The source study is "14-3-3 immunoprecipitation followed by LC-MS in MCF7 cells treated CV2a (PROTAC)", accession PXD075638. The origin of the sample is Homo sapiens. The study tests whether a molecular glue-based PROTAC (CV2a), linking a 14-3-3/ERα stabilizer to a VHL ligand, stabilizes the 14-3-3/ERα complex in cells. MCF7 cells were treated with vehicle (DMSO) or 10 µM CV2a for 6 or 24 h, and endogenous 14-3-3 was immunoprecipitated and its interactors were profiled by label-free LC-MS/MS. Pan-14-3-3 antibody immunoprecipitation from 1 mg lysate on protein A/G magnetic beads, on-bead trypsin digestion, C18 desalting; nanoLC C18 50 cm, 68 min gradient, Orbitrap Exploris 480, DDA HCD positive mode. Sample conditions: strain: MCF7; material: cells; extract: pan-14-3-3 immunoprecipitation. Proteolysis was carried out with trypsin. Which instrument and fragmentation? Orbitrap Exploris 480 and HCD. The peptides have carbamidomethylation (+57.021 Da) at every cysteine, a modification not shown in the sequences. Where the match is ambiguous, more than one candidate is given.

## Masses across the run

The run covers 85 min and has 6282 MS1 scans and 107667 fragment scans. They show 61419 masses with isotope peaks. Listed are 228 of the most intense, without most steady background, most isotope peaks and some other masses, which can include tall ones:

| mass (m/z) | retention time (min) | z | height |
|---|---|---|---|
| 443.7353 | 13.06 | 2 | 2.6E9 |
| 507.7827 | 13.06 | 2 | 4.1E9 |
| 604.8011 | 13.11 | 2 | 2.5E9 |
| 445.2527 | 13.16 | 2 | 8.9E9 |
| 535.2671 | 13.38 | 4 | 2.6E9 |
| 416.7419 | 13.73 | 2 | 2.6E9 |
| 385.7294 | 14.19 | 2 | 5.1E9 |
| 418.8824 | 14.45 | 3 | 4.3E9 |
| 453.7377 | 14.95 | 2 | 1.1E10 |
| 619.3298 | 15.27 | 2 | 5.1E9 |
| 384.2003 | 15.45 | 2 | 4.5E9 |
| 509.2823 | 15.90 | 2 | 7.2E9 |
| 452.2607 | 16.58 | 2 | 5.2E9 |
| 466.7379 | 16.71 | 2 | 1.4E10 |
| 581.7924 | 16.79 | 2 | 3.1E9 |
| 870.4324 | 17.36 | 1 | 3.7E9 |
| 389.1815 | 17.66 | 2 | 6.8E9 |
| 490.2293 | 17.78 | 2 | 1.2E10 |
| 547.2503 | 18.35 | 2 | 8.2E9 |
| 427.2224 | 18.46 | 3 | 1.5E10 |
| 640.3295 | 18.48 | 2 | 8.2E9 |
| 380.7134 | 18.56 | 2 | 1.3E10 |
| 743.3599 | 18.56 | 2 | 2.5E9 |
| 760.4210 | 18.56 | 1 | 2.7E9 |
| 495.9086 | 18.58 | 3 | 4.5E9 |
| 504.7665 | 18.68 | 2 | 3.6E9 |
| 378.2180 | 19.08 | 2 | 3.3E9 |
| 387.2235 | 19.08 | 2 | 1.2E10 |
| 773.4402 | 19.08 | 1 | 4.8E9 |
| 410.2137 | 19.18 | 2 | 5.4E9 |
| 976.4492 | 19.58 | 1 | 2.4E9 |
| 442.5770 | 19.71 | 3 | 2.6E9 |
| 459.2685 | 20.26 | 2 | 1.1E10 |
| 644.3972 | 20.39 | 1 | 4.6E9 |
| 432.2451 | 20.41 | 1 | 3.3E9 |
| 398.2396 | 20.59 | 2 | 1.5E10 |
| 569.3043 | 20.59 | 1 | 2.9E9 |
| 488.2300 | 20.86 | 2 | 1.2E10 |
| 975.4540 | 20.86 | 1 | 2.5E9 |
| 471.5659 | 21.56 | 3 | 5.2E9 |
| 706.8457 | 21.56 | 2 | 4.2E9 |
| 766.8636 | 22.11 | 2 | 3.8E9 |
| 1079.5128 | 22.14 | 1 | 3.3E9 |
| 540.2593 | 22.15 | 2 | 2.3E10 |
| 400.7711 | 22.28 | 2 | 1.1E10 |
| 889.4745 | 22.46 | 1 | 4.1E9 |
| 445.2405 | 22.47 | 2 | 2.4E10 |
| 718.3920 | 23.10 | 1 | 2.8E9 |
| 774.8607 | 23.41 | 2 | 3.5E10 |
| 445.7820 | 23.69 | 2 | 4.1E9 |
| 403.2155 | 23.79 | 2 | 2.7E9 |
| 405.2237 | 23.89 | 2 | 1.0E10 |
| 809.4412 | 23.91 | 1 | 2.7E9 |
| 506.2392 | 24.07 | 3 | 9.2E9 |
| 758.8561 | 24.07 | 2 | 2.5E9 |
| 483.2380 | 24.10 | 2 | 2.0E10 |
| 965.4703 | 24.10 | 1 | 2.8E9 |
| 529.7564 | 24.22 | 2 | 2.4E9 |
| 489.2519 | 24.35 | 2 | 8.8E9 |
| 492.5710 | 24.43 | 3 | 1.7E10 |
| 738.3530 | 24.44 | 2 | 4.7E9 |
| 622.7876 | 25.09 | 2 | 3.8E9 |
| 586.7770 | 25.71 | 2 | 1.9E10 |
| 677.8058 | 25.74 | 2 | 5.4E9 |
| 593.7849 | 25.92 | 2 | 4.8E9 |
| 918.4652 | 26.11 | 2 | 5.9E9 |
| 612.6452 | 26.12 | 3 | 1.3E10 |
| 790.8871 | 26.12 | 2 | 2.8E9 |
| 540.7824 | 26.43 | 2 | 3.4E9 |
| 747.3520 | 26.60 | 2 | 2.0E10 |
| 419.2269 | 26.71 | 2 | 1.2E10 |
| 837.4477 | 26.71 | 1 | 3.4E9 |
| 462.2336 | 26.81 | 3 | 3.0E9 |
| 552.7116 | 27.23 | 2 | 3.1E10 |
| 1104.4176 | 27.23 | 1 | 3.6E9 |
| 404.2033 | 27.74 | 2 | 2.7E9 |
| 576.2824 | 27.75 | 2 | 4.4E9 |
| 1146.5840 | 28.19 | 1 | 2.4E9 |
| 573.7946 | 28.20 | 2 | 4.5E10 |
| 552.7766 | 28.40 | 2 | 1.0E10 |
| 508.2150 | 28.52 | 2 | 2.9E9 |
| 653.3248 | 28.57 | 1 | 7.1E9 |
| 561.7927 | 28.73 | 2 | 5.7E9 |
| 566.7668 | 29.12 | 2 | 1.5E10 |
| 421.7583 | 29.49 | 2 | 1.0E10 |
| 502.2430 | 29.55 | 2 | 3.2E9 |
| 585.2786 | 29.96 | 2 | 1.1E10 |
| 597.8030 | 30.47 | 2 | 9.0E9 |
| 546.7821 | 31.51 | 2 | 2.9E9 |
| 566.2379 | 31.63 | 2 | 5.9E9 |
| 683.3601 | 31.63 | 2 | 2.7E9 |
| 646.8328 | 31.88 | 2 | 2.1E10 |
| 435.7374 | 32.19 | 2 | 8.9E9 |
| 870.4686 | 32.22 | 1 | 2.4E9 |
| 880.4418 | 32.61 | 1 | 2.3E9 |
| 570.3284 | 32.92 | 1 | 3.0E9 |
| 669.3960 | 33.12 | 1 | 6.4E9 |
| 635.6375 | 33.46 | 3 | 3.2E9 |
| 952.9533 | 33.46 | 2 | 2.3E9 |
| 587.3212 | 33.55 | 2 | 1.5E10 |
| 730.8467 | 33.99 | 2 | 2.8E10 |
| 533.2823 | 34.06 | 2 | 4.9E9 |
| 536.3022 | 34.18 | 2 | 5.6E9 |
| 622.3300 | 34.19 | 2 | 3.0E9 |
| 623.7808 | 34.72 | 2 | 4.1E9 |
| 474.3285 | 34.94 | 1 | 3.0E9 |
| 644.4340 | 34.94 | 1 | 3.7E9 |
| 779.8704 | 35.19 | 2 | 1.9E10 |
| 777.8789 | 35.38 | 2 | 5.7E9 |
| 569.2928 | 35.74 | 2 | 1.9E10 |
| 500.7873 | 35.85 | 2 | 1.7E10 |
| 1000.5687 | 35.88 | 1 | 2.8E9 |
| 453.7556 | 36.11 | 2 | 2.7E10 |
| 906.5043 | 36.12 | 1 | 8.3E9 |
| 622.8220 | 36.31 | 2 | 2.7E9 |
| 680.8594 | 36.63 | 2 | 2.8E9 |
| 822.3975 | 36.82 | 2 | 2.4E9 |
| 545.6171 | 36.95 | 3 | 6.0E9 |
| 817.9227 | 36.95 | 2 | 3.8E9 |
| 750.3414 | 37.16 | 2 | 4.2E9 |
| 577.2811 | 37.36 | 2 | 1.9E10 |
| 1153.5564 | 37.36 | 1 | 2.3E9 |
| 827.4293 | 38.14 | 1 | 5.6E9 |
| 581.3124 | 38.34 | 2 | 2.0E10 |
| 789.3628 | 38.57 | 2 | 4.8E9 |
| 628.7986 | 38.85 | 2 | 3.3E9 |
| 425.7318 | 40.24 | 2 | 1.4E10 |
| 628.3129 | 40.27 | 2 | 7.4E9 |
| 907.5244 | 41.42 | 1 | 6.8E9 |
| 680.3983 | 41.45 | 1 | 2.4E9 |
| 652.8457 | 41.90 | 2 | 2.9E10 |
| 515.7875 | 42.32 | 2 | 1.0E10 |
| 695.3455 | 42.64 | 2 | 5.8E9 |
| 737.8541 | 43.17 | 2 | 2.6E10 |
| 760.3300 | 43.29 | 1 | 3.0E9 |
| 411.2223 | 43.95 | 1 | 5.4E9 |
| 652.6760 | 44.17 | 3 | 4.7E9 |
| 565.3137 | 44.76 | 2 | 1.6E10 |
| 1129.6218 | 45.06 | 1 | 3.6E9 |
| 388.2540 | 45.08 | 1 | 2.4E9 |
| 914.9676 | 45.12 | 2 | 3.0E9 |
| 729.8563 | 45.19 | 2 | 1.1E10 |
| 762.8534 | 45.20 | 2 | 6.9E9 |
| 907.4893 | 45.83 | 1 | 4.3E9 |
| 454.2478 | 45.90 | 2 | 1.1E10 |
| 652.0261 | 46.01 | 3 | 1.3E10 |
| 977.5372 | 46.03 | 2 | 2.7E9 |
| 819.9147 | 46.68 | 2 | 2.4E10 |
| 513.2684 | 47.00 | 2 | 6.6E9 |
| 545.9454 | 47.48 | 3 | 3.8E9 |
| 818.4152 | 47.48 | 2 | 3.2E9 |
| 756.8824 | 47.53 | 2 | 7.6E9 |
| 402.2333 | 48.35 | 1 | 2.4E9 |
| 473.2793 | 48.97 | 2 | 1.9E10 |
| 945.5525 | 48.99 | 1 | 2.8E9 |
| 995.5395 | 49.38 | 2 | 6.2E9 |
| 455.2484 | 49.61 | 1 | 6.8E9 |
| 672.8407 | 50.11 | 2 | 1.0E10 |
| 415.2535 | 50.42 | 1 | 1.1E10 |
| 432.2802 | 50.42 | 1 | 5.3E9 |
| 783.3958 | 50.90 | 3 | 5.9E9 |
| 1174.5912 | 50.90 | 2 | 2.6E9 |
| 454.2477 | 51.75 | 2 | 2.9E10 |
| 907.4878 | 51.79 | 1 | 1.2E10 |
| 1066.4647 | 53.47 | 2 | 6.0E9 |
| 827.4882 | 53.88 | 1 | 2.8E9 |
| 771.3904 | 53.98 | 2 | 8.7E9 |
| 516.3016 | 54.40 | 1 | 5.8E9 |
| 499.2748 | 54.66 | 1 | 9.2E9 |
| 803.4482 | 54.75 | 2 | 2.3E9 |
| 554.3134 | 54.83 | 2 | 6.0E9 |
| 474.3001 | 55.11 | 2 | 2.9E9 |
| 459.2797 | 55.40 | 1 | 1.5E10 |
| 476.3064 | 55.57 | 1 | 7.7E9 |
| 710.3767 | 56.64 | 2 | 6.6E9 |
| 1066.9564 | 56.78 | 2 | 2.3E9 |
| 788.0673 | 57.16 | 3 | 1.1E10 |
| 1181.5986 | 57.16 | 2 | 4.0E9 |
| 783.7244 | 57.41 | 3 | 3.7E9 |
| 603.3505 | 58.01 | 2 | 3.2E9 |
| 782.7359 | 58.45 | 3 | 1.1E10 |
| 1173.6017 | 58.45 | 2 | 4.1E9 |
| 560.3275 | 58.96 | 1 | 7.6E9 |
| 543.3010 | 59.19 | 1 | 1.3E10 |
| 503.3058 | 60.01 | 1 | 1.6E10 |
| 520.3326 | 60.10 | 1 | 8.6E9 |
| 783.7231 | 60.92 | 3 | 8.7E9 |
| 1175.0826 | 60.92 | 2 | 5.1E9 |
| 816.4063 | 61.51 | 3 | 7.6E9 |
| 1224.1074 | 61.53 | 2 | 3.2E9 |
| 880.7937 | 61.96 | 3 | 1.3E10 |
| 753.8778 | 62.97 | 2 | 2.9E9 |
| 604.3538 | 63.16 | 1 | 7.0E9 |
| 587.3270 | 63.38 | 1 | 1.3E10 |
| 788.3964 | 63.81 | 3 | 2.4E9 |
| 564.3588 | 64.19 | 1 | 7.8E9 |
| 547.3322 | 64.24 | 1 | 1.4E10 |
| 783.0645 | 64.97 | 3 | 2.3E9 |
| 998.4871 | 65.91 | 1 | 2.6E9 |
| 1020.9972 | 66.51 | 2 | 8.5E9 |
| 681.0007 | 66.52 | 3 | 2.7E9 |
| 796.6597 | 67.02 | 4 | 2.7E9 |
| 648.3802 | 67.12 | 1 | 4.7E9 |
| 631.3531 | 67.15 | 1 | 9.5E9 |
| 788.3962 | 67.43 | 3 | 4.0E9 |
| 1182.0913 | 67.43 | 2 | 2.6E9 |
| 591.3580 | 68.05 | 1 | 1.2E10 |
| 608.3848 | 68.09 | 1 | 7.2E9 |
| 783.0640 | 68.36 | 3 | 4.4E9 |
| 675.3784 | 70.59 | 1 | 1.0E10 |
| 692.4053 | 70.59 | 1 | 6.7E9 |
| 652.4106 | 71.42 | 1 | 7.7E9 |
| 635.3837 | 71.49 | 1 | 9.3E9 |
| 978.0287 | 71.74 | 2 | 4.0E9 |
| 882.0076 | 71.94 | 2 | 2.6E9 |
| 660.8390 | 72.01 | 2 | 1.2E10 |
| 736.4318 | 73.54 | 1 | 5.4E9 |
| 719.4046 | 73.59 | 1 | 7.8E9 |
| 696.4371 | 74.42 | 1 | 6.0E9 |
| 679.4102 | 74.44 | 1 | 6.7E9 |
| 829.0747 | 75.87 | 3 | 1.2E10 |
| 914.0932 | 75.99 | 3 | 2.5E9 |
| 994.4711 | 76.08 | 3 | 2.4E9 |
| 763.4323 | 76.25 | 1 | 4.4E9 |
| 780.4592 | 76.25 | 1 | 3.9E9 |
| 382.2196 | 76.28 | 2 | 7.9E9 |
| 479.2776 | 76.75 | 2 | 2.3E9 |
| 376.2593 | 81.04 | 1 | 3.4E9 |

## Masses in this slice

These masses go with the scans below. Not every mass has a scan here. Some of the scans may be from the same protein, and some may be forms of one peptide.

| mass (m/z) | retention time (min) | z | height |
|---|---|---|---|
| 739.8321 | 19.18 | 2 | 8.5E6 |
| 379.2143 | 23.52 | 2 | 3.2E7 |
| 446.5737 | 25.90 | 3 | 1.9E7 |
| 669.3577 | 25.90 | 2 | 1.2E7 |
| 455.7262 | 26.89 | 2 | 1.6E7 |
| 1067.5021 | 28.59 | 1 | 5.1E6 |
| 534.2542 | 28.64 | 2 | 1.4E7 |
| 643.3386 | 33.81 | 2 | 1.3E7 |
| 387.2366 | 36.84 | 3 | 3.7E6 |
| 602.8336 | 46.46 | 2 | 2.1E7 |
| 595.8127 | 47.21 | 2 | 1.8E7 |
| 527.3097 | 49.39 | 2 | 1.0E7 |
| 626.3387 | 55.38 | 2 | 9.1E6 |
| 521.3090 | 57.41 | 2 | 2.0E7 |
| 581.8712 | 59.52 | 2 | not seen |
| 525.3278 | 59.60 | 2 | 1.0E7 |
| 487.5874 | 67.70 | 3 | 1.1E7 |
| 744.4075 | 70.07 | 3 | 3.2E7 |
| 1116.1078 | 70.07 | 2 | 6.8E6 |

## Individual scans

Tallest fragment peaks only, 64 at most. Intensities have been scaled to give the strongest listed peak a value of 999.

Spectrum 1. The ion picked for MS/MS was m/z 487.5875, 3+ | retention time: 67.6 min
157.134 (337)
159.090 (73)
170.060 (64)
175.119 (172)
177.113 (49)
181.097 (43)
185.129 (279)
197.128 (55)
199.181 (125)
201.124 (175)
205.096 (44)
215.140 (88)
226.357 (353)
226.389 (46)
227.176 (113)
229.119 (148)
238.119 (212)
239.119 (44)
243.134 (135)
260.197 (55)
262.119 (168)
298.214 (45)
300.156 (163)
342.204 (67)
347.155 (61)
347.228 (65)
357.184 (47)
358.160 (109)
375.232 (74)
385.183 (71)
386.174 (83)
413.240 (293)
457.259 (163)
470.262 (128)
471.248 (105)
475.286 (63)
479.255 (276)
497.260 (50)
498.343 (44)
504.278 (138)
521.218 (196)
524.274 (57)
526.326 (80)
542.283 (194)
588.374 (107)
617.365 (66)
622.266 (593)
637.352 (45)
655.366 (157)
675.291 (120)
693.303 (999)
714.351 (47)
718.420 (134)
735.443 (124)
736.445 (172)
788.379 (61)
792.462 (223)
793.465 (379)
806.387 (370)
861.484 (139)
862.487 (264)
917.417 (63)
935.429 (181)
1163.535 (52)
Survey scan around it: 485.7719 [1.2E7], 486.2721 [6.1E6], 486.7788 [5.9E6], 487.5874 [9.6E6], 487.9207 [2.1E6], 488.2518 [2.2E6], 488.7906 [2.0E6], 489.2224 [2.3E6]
Shortlist:
#1 LADIIHHWNAN[Deamidated]R (prob. 0.70)
#2 LADIIHHWN[Deamidated]ANR (prob. 0.20)
The doubt is over which residue is modified.
From: Afadin (AFDN, P55196)
Annotation (top candidate): {"175.119": "y1 +R", "181.097": "y3^2+ +AN[Deamidated]", "238.119": "y4^2+ +N", "935.429": "y7 +HHW", "185.129": "b2 +LA", "300.156": "b3 +D", "413.240": "b4 +I", "526.326": "b5 +I", "542.283": "b9-NH3^2+", "157.134": "a2", "342.204": "internal DII", "159.090": "W immonium"}

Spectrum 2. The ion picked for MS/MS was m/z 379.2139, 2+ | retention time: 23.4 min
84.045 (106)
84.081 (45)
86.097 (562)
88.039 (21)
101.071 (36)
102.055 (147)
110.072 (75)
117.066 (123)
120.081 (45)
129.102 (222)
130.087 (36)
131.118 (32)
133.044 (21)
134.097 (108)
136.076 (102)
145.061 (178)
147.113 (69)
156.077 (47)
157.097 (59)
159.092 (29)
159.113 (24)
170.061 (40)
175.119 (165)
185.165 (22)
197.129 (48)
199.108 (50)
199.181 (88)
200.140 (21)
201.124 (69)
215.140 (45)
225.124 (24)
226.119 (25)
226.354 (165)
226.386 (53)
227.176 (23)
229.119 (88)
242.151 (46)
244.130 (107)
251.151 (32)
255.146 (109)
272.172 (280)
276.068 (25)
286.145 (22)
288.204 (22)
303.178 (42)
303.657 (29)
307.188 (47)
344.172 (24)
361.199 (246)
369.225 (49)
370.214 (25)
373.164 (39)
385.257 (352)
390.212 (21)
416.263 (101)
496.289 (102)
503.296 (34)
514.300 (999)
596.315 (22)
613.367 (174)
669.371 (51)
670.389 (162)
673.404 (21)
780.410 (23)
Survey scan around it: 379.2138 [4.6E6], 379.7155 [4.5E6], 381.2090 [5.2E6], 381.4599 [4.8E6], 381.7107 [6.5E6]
Shortlist:
#1 SGVEIPR (prob. 0.99)
From: Isoform 5 of Synaptotagmin-like protein 2 (SYTL2, Q9HCH5-7) (or a close relative)
Annotation: {"175.119": "y1 +R", "272.172": "y2 +P", "385.257": "y3 +I", "514.300": "y4 +E", "613.367": "y5 +V", "307.188": "y5^2+", "670.389": "y6 +G", "145.061": "b2 +SG", "244.130": "b3 +V", "255.146": "y2-NH3", "496.289": "y4-H2O", "226.119": "b3-H2O", "117.066": "a2", "129.102": "internal GV-CO", "157.097": "internal GV", "201.124": "internal VE-CO", "229.119": "internal VE", "84.045": "E-H2O immonium", "86.097": "L/I immonium", "102.055": "E immonium"}

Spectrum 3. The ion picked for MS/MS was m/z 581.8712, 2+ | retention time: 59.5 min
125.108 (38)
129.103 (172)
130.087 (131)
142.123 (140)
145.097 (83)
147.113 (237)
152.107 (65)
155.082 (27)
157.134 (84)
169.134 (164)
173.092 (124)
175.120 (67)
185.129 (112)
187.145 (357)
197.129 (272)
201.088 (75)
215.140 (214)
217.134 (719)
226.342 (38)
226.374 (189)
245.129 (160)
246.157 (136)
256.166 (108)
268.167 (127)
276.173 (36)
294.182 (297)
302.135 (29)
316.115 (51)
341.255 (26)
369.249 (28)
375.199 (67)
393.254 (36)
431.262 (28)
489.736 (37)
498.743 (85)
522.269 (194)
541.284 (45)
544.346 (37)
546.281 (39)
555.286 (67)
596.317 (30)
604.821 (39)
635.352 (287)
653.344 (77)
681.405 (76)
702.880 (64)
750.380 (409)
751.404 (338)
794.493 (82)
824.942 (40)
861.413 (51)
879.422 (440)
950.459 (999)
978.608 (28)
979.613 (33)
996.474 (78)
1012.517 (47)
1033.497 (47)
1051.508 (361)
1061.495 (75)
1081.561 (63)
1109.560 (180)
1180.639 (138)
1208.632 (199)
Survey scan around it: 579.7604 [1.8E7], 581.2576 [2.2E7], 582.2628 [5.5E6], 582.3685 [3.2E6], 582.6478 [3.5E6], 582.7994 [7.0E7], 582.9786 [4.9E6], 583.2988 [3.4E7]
Shortlist:
#1 LAAILHLGNLK (prob. 0.90)
From: Unconventional myosin-Id (MYO1D, O94832)
Annotation: {"147.113": "y1 +K", "431.262": "y4 +GNL", "544.346": "y5 +L", "681.405": "y6 +H", "794.493": "y7 +L", "978.608": "y9 +AI", "185.129": "b2 +LA", "256.166": "b3 +A", "369.249": "b4 +I", "129.103": "y1-H2O", "130.087": "y1-NH3", "157.134": "a2", "341.255": "a4", "979.613": "y9 isotope"}

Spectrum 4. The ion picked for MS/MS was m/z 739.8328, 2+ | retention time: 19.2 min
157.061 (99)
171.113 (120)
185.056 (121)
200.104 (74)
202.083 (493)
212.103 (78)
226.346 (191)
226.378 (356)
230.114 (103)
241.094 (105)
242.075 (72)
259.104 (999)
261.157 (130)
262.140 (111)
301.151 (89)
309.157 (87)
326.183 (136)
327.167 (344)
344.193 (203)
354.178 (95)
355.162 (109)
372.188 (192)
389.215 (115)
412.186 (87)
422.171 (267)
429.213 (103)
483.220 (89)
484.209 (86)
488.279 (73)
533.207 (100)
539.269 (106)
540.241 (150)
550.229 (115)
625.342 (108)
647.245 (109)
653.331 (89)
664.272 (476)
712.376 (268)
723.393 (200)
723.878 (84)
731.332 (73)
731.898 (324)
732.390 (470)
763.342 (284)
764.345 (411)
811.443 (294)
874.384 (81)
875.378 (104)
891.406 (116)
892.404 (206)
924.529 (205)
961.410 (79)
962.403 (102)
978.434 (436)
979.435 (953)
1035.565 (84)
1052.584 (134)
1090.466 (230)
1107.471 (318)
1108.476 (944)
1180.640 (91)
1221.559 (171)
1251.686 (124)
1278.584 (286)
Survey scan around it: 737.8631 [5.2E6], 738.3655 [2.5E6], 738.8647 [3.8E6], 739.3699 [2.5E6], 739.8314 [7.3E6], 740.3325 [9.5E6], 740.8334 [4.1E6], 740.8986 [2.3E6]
Shortlist:
#1 SNGLESQVNQCDK (prob. 0.99)
From: Isoform 5 of Synaptotagmin-like protein 2 (SYTL2, Q9HCH5-7) (or a close relative)
Annotation: {"262.140": "y2 +DK", "422.171": "y3 +C", "550.229": "y4 +Q", "664.272": "y5 +N", "763.342": "y6 +V", "891.406": "y7 +Q", "978.434": "y8 +S", "1107.471": "y9 +E", "202.083": "b2 +SN", "259.104": "b3 +G", "372.188": "b4 +L", "533.207": "y4-NH3", "647.245": "y5-NH3", "961.410": "y8-NH3", "185.056": "b2-NH3", "241.094": "b3-H2O", "242.075": "b3-NH3", "354.178": "b4-H2O", "355.162": "b4-NH3", "483.220": "b5-H2O", "484.209": "b5-NH3", "344.193": "a4", "429.213": "internal SQVN"}

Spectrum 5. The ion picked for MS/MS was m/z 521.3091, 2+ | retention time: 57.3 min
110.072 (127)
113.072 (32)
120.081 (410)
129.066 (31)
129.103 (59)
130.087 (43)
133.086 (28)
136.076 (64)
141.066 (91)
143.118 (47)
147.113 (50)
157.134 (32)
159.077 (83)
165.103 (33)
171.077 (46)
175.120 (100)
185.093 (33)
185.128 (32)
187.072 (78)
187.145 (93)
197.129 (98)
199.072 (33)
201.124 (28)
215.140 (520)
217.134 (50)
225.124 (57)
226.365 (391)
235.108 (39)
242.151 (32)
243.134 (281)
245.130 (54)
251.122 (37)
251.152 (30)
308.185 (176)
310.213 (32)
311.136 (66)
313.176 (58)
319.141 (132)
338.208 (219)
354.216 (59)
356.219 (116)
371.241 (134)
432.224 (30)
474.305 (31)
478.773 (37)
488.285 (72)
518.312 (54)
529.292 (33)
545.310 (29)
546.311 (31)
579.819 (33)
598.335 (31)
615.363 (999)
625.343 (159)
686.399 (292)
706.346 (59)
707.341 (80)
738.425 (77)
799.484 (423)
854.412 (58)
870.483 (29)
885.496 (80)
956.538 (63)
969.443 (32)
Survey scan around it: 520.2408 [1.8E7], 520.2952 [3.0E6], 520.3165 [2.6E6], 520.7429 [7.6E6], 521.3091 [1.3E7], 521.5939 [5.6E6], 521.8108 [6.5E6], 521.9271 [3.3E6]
Shortlist:
#1 EILAPFPVR (prob. 0.99)
From: Isoform 5 of Synaptotagmin-like protein 2 (SYTL2, Q9HCH5-7)
Annotation: {"175.120": "y1 +R", "371.241": "y3 +PV", "518.312": "y4 +F", "615.363": "y5 +P", "308.185": "y5^2+", "686.399": "y6 +A", "799.484": "y7 +L", "243.134": "b2 +EI", "356.219": "b3 +L", "354.216": "y3-NH3", "598.335": "y5-NH3", "225.124": "b2-H2O", "338.208": "b3-H2O", "215.140": "a2", "157.134": "internal LA-CO", "185.128": "internal LA", "197.129": "internal PV", "217.134": "internal PF-CO", "245.130": "internal PF", "120.081": "F immonium"}

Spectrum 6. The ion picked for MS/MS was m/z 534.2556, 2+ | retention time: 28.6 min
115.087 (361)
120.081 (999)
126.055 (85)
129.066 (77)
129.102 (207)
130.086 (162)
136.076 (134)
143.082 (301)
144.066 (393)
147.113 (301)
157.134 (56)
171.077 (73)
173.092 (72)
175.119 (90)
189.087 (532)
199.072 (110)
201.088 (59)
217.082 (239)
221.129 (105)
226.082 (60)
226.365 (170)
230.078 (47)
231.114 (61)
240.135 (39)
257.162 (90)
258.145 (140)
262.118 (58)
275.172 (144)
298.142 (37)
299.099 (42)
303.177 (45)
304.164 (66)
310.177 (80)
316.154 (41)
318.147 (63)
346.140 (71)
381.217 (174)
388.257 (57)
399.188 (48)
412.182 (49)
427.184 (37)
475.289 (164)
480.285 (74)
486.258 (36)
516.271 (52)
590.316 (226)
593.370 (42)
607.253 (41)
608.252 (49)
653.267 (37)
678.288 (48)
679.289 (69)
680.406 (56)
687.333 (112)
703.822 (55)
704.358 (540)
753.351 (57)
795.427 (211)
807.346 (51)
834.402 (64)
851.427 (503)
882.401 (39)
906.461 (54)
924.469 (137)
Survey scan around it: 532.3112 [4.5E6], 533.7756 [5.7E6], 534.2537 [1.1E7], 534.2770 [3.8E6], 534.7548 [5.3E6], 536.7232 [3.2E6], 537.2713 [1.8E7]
Shortlist:
#1 DTFNDSLQK (prob. 0.99)
From: Isoform 5 of Synaptotagmin-like protein 2 (SYTL2, Q9HCH5-7)
Annotation: {"147.113": "y1 +K", "275.172": "y2 +Q", "388.257": "y3 +L", "475.289": "y4 +S", "590.316": "y5 +D", "704.358": "y6 +N", "851.427": "y7 +F", "217.082": "b2 +DT", "129.102": "y1-H2O", "130.086": "y1-NH3", "257.162": "y2-H2O", "258.145": "y2-NH3", "687.333": "y6-NH3", "834.402": "y7-NH3", "199.072": "b2-H2O", "346.140": "b3-H2O", "189.087": "a2", "230.078": "internal ND", "262.118": "internal FN", "298.142": "internal DSL-H2O", "316.154": "internal DSL", "120.081": "F immonium"}

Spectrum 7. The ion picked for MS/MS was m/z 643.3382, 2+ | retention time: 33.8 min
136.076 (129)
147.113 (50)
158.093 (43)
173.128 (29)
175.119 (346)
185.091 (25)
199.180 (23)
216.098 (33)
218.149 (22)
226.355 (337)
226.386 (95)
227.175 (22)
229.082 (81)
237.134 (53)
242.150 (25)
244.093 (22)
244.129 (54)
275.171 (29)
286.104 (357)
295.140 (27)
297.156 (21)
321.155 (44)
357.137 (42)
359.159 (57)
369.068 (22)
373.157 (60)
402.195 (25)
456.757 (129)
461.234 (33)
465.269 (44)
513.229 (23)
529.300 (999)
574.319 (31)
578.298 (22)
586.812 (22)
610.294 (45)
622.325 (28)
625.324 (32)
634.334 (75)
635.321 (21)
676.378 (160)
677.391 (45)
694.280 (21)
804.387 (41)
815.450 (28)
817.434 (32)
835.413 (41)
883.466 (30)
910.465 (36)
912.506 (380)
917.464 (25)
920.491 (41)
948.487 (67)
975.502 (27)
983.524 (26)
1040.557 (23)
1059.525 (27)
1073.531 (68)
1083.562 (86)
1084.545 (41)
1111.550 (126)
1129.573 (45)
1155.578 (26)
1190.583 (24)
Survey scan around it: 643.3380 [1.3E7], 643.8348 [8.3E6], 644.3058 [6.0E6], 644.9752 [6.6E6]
Shortlist:
#1 [Acetyl]-ADGAPRPQLYR (prob. 0.99)
From: Rho guanine nucleotide exchange factor 17 (ARHGEF17, Q96PE2)
Annotation: {"175.119": "y1 +R", "676.378": "y5", "465.269": "y7^2+ +PR", "529.300": "y9^2+ +GA", "586.812": "y10^2+ +D", "229.082": "b2 +[Acetyl]-AD", "286.104": "b3 +G", "357.137": "b4 +A", "610.294": "b6 +PR", "835.413": "b8 +PQ", "948.487": "b9 +L", "1111.550": "b10 +Y", "158.093": "y1-NH3", "321.155": "y2-NH3", "815.450": "y6-NH3", "912.506": "y7-NH3", "456.757": "y7-NH3^2+", "1040.557": "y9-NH3", "1155.578": "y10-NH3", "578.298": "y10-NH3^2+", "920.491": "a9", "1083.562": "a10", "634.334": "prec-H2O^2+", "242.150": "internal QL", "244.093": "internal DGA", "136.076": "Y immonium"}

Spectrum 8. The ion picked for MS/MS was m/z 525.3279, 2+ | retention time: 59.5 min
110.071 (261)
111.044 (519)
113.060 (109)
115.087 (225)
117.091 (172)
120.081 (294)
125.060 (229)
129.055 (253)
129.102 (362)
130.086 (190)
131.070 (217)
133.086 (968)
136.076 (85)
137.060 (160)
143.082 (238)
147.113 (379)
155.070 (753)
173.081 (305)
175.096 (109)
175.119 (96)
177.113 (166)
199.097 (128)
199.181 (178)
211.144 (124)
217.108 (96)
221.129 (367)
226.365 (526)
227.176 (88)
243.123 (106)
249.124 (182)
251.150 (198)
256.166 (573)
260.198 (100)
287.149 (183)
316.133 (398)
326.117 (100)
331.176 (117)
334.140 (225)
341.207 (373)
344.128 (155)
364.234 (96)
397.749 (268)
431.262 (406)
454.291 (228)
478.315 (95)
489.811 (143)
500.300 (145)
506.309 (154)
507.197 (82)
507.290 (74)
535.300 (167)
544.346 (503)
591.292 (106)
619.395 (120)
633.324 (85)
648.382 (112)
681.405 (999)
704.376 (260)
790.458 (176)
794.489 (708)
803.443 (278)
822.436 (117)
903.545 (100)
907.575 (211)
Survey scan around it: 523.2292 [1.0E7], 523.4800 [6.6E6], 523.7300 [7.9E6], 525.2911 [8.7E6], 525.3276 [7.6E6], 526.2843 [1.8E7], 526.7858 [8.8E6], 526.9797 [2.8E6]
Against scan 3, the neutral mass is about 113.09 Da lighter. The peaks in common include that scan's y1, y4, y5, y6 and y7. Moved by the same mass: that scan's b3 to 143.082 (b2 here), b4 to 256.166 (b3 here).
Shortlist:
#1 AAILHLGNLK (prob. 0.99)
From: Unconventional myosin-Id (MYO1D, O94832)
Annotation: {"147.113": "y1 +K", "260.198": "y2 +L", "431.262": "y4 +GN", "544.346": "y5 +L", "681.405": "y6 +H", "341.207": "y6^2+", "794.489": "y7 +L", "397.749": "y7^2+", "907.575": "y8 +I", "454.291": "y8^2+", "489.811": "y9^2+ +A", "143.082": "b2 +AA", "256.166": "b3 +I", "506.309": "b5 +LH", "619.395": "b6 +L", "790.458": "b8 +GN", "903.545": "b9 +L", "129.102": "y1-H2O", "130.086": "y1-NH3", "115.087": "a2", "478.315": "a5", "364.234": "internal ILH", "110.071": "H immonium"}

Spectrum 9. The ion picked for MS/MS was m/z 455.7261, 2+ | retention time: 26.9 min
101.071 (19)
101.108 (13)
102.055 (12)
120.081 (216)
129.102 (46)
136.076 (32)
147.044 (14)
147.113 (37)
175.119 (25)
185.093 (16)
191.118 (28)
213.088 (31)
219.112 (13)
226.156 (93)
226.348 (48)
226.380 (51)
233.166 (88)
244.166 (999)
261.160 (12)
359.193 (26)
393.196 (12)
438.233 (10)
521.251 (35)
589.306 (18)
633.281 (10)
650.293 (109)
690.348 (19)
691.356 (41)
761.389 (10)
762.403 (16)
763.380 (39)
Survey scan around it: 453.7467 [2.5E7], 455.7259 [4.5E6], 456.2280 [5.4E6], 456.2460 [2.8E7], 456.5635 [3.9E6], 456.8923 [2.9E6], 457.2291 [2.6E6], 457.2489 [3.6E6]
Shortlist:
#1 FLEQSMR (prob. 0.99)
From: Rho guanine nucleotide exchange factor 17 (ARHGEF17, Q96PE2)
Annotation: {"175.119": "y1 +R", "393.196": "y3 +SM", "521.251": "y4 +Q", "650.293": "y5 +E", "763.380": "y6 +L", "261.160": "b2 +FL", "233.166": "a2", "101.071": "Q immonium", "102.055": "E immonium", "120.081": "F immonium"}

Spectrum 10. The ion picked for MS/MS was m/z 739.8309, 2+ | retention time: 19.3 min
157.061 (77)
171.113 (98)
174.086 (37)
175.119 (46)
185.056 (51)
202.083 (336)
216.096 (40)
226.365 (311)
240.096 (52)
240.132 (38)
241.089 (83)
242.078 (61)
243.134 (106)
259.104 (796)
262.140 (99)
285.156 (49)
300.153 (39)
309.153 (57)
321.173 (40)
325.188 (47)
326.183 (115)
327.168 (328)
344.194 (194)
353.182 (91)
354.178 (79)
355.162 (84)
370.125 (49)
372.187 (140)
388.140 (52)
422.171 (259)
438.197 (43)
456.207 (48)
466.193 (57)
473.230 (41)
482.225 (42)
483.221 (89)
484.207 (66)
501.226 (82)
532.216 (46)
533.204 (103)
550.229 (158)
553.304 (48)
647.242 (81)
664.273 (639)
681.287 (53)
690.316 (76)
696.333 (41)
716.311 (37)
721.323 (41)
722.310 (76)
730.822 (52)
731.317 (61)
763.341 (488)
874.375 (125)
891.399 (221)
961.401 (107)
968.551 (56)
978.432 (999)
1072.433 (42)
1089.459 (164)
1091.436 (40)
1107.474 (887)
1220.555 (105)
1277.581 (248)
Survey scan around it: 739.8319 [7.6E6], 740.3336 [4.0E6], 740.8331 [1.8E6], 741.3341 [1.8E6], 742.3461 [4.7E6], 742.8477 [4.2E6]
Same precursor as scan 4 and at about the same time. The peaks in common include that scan's y2, y3, y4, y5, y6, y7, y8 and y9.
Shortlist:
#1 SNGLESQVNQCDK (prob. 0.99)
From: Isoform 5 of Synaptotagmin-like protein 2 (SYTL2, Q9HCH5-7) (or a close relative)
Annotation: {"262.140": "y2 +DK", "422.171": "y3 +C", "550.229": "y4 +Q", "664.273": "y5 +N", "763.341": "y6 +V", "891.399": "y7 +Q", "978.432": "y8 +S", "1107.474": "y9 +E", "1220.555": "y10 +L", "1277.581": "y11 +G", "202.083": "b2 +SN", "259.104": "b3 +G", "372.187": "b4 +L", "501.226": "b5 +E", "532.216": "y4-H2O", "533.204": "y4-NH3", "647.242": "y5-NH3", "874.375": "y7-NH3", "961.401": "y8-NH3", "1089.459": "y9-H2O", "185.056": "b2-NH3", "242.078": "b3-NH3", "354.178": "b4-H2O", "355.162": "b4-NH3", "483.221": "b5-H2O", "484.207": "b5-NH3", "174.086": "a2", "344.194": "a4", "730.822": "prec-H2O^2+", "731.317": "prec-NH3^2+", "171.113": "internal GL", "216.096": "internal SQ", "243.134": "internal LE", "285.156": "internal NGL", "300.153": "internal GLE"}

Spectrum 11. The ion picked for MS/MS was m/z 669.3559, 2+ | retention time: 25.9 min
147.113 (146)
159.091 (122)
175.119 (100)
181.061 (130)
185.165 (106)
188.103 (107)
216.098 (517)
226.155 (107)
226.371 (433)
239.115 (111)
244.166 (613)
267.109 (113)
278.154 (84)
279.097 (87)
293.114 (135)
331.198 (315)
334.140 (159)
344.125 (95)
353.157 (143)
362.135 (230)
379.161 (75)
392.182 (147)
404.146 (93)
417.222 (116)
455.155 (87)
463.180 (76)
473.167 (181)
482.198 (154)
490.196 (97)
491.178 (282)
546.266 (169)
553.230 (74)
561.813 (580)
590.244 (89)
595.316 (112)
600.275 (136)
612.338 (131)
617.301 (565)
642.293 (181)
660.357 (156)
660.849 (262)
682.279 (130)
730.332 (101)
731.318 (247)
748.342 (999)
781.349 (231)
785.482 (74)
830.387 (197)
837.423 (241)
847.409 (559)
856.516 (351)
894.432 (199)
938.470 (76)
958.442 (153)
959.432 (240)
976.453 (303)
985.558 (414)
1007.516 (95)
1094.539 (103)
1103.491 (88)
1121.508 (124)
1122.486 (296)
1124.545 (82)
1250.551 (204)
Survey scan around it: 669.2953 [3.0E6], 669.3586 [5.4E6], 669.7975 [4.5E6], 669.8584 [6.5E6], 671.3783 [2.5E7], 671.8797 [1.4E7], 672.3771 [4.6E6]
Shortlist:
#1 NTHEAEVLLSPK (prob. 0.99)
From: Isoform 5 of Synaptotagmin-like protein 2 (SYTL2, Q9HCH5-7)
Annotation: {"147.113": "y1 +K", "244.166": "y2 +P", "331.198": "y3 +S", "785.482": "y7", "856.516": "y8 +A", "985.558": "y9 +E", "561.813": "y10^2+ +H", "612.338": "y11^2+ +T", "216.098": "b2 +NT", "353.157": "b3 +H", "482.198": "b4 +E", "682.279": "b6 +AE", "781.349": "b7 +V", "894.432": "b8 +L", "1007.516": "b9 +L", "226.155": "y2-H2O", "188.103": "a2", "660.357": "prec-H2O^2+", "660.849": "prec-NH3^2+"}

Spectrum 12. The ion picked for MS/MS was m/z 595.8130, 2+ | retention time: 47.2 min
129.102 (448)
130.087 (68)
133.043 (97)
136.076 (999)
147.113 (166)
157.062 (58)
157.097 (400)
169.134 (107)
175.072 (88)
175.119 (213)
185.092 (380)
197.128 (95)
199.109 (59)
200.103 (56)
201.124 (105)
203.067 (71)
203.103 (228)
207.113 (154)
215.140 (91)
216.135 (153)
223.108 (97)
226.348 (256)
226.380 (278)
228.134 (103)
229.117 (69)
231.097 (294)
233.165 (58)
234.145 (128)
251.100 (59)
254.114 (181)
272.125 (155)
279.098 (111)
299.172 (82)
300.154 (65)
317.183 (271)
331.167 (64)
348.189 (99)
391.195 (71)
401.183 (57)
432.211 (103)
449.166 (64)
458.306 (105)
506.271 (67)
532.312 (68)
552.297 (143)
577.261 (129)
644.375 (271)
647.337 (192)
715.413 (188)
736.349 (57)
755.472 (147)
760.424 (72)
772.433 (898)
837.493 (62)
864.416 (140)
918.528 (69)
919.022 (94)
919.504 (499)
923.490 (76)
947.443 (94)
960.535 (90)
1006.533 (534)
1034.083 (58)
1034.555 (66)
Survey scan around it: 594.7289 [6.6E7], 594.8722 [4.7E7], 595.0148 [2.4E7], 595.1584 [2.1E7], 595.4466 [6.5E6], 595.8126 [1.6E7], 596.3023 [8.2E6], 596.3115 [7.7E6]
Shortlist:
#1 SPSFGAGEGLLR (prob. 0.99)
From: Rho guanine nucleotide exchange factor 17 (ARHGEF17, Q96PE2)
Annotation: {"175.119": "y1 +R", "458.306": "y4 +GLL", "644.375": "y6 +GE", "715.413": "y7 +A", "772.433": "y8 +G", "919.504": "y9 +F", "1006.533": "y10 +S", "552.297": "y11^2+ +P", "185.092": "b2 +SP", "272.125": "b3 +S", "254.114": "b3-H2O", "401.183": "b4-H2O", "157.097": "a2", "300.154": "internal EGL"}
Apparently also in the isolation window: YSDKELQYIDAISNK (3+), giving y1 147.113, y3 348.189, y5 532.312, y6 647.337, b6 736.349, y7 760.424, b7 864.416, y8 923.490

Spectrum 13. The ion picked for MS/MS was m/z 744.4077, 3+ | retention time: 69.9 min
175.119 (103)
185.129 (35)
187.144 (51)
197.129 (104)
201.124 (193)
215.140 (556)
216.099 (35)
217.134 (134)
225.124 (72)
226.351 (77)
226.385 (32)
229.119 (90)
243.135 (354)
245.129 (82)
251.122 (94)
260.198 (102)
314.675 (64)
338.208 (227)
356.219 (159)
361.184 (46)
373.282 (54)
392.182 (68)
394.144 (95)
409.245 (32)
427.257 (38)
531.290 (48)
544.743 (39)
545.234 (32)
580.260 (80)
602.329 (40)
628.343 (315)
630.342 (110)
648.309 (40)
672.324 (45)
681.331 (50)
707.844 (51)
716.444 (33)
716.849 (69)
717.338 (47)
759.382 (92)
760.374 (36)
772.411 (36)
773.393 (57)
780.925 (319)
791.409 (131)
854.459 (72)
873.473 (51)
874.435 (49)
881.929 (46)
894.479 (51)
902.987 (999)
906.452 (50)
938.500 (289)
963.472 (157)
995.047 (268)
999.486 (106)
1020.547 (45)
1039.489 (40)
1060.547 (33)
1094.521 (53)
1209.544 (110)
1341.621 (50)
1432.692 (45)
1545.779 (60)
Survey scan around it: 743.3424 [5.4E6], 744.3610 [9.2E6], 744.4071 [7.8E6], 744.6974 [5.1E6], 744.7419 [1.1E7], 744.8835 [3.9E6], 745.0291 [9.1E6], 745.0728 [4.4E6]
Against scan 5, the neutral mass is about 1189.60 Da heavier. Recurring here: scan 5's b2 and b3. Shifted by that mass, divided by the ion's charge: scan 5's y5^2+ to 902.987 (y16^2+ here).
Shortlist:
#1 EILAPFPVRDETFGNTALLK (prob. 0.90)
From: Isoform 5 of Synaptotagmin-like protein 2 (SYTL2, Q9HCH5-7)
Annotation: {"260.198": "y2 +LK", "373.282": "y3 +L", "187.144": "y3^2+", "780.925": "y14^2+", "854.459": "y15^2+ +F", "902.987": "y16^2+ +P", "938.500": "y17^2+ +A", "995.047": "y18^2+ +L", "243.135": "b2 +EI", "356.219": "b3 +L", "427.257": "b4 +A", "772.411": "y14-NH3^2+", "894.479": "y16-NH3^2+", "225.124": "b2-H2O", "338.208": "b3-H2O", "409.245": "b4-H2O", "215.140": "a2", "185.129": "internal LA", "197.129": "internal PV", "216.099": "internal NT", "217.134": "internal PF-CO", "245.129": "internal PF"}
Apparently also in the isolation window: DLYANTVLSGGTTM[Oxidation]YPGIADR (3+), giving y1 175.119, b2 229.119, y3 361.184, b3 392.182, y5 531.290, y6 628.343, y7 791.409, y9 1039.489, y13 1341.621

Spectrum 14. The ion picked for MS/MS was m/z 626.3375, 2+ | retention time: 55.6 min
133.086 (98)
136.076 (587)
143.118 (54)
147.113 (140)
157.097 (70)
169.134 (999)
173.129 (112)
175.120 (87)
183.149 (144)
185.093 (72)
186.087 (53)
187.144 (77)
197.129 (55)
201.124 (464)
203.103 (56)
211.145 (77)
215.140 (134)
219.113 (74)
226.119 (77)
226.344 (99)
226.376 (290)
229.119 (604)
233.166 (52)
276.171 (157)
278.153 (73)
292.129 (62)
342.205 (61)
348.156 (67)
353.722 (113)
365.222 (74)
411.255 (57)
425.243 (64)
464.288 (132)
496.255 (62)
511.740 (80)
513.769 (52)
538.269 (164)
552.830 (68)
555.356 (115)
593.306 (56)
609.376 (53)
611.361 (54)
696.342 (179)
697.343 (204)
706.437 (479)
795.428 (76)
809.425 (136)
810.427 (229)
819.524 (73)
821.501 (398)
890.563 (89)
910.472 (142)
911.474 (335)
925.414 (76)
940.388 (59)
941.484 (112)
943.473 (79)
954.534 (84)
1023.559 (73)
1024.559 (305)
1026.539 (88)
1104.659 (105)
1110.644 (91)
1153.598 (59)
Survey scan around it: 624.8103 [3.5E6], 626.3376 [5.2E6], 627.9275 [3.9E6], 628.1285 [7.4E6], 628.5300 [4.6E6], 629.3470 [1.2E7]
Shortlist:
#1 VELTLASPYMK (prob. 0.99)
From: Isoform 5 of Synaptotagmin-like protein 2 (SYTL2, Q9HCH5-7) (or a close relative)
Annotation: {"147.113": "y1 +K", "278.153": "y2 +M", "538.269": "y4 +PY", "696.342": "y6 +AS", "809.425": "y7 +L", "910.472": "y8 +T", "1023.559": "y9 +L", "229.119": "b2 +VE", "342.205": "b3 +L", "425.243": "b4-H2O", "201.124": "a2", "348.156": "internal SPY", "136.076": "Y immonium"}

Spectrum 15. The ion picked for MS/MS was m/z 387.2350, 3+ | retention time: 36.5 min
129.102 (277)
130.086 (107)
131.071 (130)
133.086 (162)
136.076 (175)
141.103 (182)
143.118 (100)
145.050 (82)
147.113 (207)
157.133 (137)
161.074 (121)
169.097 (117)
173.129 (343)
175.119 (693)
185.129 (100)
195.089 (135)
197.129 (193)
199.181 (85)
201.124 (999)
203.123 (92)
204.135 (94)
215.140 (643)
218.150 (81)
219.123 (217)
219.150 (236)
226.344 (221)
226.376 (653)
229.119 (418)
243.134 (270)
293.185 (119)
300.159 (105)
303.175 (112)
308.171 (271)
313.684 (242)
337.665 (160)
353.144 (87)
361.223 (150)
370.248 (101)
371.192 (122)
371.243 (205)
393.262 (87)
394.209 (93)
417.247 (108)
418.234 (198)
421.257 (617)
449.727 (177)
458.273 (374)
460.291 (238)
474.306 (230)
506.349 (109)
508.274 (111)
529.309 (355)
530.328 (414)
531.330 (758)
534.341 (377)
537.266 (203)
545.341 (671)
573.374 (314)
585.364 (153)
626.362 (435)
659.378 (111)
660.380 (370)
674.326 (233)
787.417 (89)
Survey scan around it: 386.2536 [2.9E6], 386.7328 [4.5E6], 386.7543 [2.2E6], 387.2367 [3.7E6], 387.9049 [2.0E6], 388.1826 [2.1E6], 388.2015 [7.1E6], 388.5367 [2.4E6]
Shortlist:
#1 HGLLLPASPVR (prob. 0.99)
From: PPP2R1A-PPP2R2A-interacting phosphatase regulator 1 (PABIR1, Q96E09)
Annotation: {"175.119": "y1 +R", "371.243": "y3 +PV", "458.273": "y4 +S", "529.309": "y5 +A", "626.362": "y6 +P", "313.684": "y6^2+", "195.089": "b2 +HG", "308.171": "b3 +L", "421.257": "b4 +L", "534.341": "b5 +L", "361.223": "y7-H2O^2+", "474.306": "y9-H2O^2+", "393.262": "a4", "506.349": "a5"}

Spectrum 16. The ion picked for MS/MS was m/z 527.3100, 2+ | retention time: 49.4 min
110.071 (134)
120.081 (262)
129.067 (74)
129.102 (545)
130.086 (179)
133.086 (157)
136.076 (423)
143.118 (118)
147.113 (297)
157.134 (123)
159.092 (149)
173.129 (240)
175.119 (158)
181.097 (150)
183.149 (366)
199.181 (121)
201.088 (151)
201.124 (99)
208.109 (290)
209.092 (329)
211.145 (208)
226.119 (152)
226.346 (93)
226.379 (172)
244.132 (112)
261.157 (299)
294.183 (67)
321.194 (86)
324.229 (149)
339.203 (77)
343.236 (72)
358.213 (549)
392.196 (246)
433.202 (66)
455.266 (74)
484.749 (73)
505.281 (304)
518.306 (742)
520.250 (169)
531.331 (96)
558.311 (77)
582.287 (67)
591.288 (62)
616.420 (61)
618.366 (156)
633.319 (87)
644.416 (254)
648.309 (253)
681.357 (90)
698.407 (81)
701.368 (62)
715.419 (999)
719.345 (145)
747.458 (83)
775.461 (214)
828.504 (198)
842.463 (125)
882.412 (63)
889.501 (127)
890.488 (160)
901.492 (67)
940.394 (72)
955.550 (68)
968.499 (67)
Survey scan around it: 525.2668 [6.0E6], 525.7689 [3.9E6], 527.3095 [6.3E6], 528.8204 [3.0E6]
Shortlist:
#1 QPIPLLMNK (prob. 0.99)
From: Isoform 5 of Synaptotagmin-like protein 2 (SYTL2, Q9HCH5-7) (or a close relative)
Annotation: {"147.113": "y1 +K", "261.157": "y2 +N", "392.196": "y3 +M", "505.281": "y4 +L", "618.366": "y5 +L", "715.419": "y6 +P", "358.213": "y6^2+", "828.504": "y7 +I", "226.119": "b2 +QP", "339.203": "b3 +I", "129.102": "y1-H2O", "130.086": "y1-NH3", "244.132": "y2-NH3", "208.109": "b2-H2O", "209.092": "b2-NH3", "321.194": "b3-H2O", "531.331": "b5-H2O", "644.416": "b6-H2O", "775.461": "b7-H2O", "889.501": "b8-H2O", "890.488": "b8-NH3", "518.306": "prec-H2O^2+", "183.149": "internal PI-CO", "211.145": "internal PI", "324.229": "internal IPL"}

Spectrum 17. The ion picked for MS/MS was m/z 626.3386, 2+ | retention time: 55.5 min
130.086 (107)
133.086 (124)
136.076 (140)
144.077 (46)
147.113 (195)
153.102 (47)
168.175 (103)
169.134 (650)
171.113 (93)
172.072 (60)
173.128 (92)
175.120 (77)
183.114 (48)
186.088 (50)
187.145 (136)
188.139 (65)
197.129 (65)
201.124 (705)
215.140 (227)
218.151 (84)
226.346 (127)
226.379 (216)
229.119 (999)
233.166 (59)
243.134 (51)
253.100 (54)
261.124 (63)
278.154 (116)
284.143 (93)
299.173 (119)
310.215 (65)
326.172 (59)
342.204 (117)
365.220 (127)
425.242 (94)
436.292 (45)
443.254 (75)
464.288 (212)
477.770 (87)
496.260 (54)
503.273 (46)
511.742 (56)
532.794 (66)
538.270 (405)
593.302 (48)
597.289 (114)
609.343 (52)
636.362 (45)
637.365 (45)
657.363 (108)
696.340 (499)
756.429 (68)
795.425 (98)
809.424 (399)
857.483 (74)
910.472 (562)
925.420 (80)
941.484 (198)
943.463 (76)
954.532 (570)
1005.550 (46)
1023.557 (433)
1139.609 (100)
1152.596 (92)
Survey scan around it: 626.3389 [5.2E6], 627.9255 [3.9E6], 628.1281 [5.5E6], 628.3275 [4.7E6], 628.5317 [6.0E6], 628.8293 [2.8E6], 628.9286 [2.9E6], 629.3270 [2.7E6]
The same precursor as scan 14 and at about the same time. The peaks in common include that scan's b3, y1, y2, y4, y6, y7, y8 and y9.
Shortlist:
#1 VELTLASPYMK (prob. 0.99)
From: Isoform 5 of Synaptotagmin-like protein 2 (SYTL2, Q9HCH5-7) (or a close relative)
Annotation: {"147.113": "y1 +K", "278.154": "y2 +M", "538.270": "y4 +PY", "696.340": "y6 +AS", "809.424": "y7 +L", "910.472": "y8 +T", "1023.557": "y9 +L", "1152.596": "y10 +E", "229.119": "b2 +VE", "342.204": "b3 +L", "443.254": "b4 +T", "130.086": "y1-NH3", "261.124": "y2-NH3", "1005.550": "y9-H2O", "503.273": "y9-H2O^2+", "425.242": "b4-H2O", "201.124": "a2", "187.145": "internal LT-CO", "197.129": "internal LT-H2O", "215.140": "internal LT", "243.134": "internal EL", "136.076": "Y immonium"}
Apparently also in the isolation window: IGQPTVSYFLK (2+), giving b2 171.113, b3 299.173, y5 657.363, y6 756.429, y7 857.483, y8 954.532, y10 1139.609

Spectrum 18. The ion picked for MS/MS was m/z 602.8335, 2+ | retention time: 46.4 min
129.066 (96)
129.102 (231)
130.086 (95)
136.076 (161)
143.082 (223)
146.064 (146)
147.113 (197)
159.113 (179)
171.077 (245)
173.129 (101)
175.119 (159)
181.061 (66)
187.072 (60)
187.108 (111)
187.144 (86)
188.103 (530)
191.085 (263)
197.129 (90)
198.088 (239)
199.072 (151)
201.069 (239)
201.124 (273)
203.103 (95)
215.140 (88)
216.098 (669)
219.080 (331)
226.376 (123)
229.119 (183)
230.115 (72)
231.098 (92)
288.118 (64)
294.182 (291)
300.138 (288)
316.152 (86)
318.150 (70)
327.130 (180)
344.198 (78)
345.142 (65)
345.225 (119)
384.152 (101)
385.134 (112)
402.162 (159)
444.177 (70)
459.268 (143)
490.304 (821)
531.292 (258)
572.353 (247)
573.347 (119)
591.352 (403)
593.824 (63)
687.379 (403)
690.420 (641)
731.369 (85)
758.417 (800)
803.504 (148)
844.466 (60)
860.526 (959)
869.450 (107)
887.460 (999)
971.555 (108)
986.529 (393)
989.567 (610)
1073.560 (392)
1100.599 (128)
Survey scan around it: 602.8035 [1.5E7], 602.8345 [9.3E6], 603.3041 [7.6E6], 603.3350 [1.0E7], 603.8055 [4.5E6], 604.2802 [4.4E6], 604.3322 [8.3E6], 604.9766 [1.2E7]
Shortlist:
#1 NTEGIVTPVFK (prob. 0.99)
From: Isoform 5 of Synaptotagmin-like protein 2 (SYTL2, Q9HCH5-7)
Annotation: {"147.113": "y1 +K", "294.182": "y2 +F", "490.304": "y4 +PV", "591.352": "y5 +T", "690.420": "y6 +V", "803.504": "y7 +I", "860.526": "y8 +G", "989.567": "y9 +E", "216.098": "b2 +NT", "345.142": "b3 +E", "402.162": "b4 +G", "129.102": "y1-H2O", "130.086": "y1-NH3", "573.347": "y5-H2O", "971.555": "y9-H2O", "198.088": "b2-H2O", "199.072": "b2-NH3", "327.130": "b3-H2O", "384.152": "b4-H2O", "385.134": "b4-NH3", "188.103": "a2", "593.824": "prec-H2O^2+", "173.129": "internal VT-CO", "187.072": "internal EG", "197.129": "internal PV", "201.124": "internal VT", "203.103": "internal TE-CO", "231.098": "internal TE", "288.118": "internal TEG", "344.198": "internal PVF"}
Apparently also in the isolation window: MSVEADINGLR (2+), giving y1 175.119, b2 219.080, b3 318.150, y3 345.225, y4 459.268, y5 572.353, y6 687.379, y7 758.417, y8 887.460, y9 986.529, y10 1073.560

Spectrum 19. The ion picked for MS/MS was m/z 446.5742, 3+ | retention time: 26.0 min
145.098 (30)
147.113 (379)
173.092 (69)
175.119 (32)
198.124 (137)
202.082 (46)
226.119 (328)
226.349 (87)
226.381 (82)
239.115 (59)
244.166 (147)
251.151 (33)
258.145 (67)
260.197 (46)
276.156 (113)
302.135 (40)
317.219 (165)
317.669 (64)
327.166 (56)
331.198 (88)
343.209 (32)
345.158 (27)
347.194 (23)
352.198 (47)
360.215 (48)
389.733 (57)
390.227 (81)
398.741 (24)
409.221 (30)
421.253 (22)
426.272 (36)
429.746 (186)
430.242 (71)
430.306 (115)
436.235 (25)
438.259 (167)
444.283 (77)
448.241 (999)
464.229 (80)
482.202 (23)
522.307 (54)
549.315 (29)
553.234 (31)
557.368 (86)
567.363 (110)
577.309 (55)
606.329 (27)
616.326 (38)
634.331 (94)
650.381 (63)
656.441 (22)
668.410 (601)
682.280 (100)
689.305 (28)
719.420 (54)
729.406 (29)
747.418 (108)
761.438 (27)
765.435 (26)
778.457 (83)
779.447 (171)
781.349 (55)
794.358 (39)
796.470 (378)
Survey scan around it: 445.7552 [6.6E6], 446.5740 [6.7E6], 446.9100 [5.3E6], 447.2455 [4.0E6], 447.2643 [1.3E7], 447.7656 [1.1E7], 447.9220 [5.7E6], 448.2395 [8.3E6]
The same neutral mass as scan 11, at another charge and at about the same time. Shared peaks include scan 11's b4, b6, b7, y1, y2 and y3.
Shortlist:
#1 NTHEAEVLLSPK (prob. 0.99)
From: Isoform 5 of Synaptotagmin-like protein 2 (SYTL2, Q9HCH5-7)
Annotation: {"147.113": "y1 +K", "244.166": "y2 +P", "331.198": "y3 +S", "444.283": "y4 +L", "557.368": "y5 +L", "656.441": "y6 +V", "482.202": "b4", "553.234": "b5 +A", "682.280": "b6 +E", "781.349": "b7 +V", "426.272": "y4-H2O"}

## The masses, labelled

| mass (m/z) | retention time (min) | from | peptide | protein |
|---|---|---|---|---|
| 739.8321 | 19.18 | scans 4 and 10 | SNGLESQVNQCDK | SYTL2 (or a close relative) |
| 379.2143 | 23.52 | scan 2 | SGVEIPR | SYTL2 (or a close relative) |
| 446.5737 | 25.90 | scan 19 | NTHEAEVLLSPK | SYTL2 |
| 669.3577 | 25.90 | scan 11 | NTHEAEVLLSPK | SYTL2 |
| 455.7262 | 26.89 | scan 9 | FLEQSMR | ARHGEF17 |
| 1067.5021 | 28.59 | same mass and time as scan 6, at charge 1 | DTFNDSLQK | SYTL2 |
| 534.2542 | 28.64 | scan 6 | DTFNDSLQK | SYTL2 |
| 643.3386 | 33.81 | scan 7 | [Acetyl]-ADGAPRPQLYR | ARHGEF17 |
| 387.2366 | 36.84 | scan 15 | HGLLLPASPVR | PABIR1 |
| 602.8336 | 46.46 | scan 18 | NTEGIVTPVFK | SYTL2 |
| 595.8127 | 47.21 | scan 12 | SPSFGAGEGLLR | ARHGEF17 |
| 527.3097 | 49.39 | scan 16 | QPIPLLMNK | SYTL2 (or a close relative) |
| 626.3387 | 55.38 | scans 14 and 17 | VELTLASPYMK | SYTL2 (or a close relative) |
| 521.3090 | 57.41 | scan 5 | EILAPFPVR | SYTL2 |
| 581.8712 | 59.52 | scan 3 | LAAILHLGNLK | MYO1D |
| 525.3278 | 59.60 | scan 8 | AAILHLGNLK | MYO1D |
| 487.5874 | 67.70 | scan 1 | LADIIHHWNAN[Deamidated]R (site uncertain) | AFDN |
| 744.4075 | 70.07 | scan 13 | EILAPFPVRDETFGNTALLK | SYTL2 |
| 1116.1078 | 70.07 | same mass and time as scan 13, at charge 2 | EILAPFPVRDETFGNTALLK | SYTL2 |

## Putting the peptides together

- Scans 2, 4, 5, 6, 10, 11, 13, 14, 16, 17, 18 and 19: 9 peptides of Isoform 5 of Synaptotagmin-like protein 2 (SYTL2, Q9HCH5-7). These scans cover residues 65-76, 127-137, 163-171, 298-317, 658-670, 690-696, 750-758 and 767-777 of its 1256 residues. 4 of the peptides could also come from a close relative.
- Scans 3 and 8: 2 peptides of Unconventional myosin-Id (MYO1D, O94832). These scans cover residues 271-281 of its 1006 residues.
- Scans 7, 9 and 12: 3 peptides of Rho guanine nucleotide exchange factor 17 (ARHGEF17, Q96PE2). These scans cover residues 2-12, 418-429 and 1188-1194 of its 2063 residues.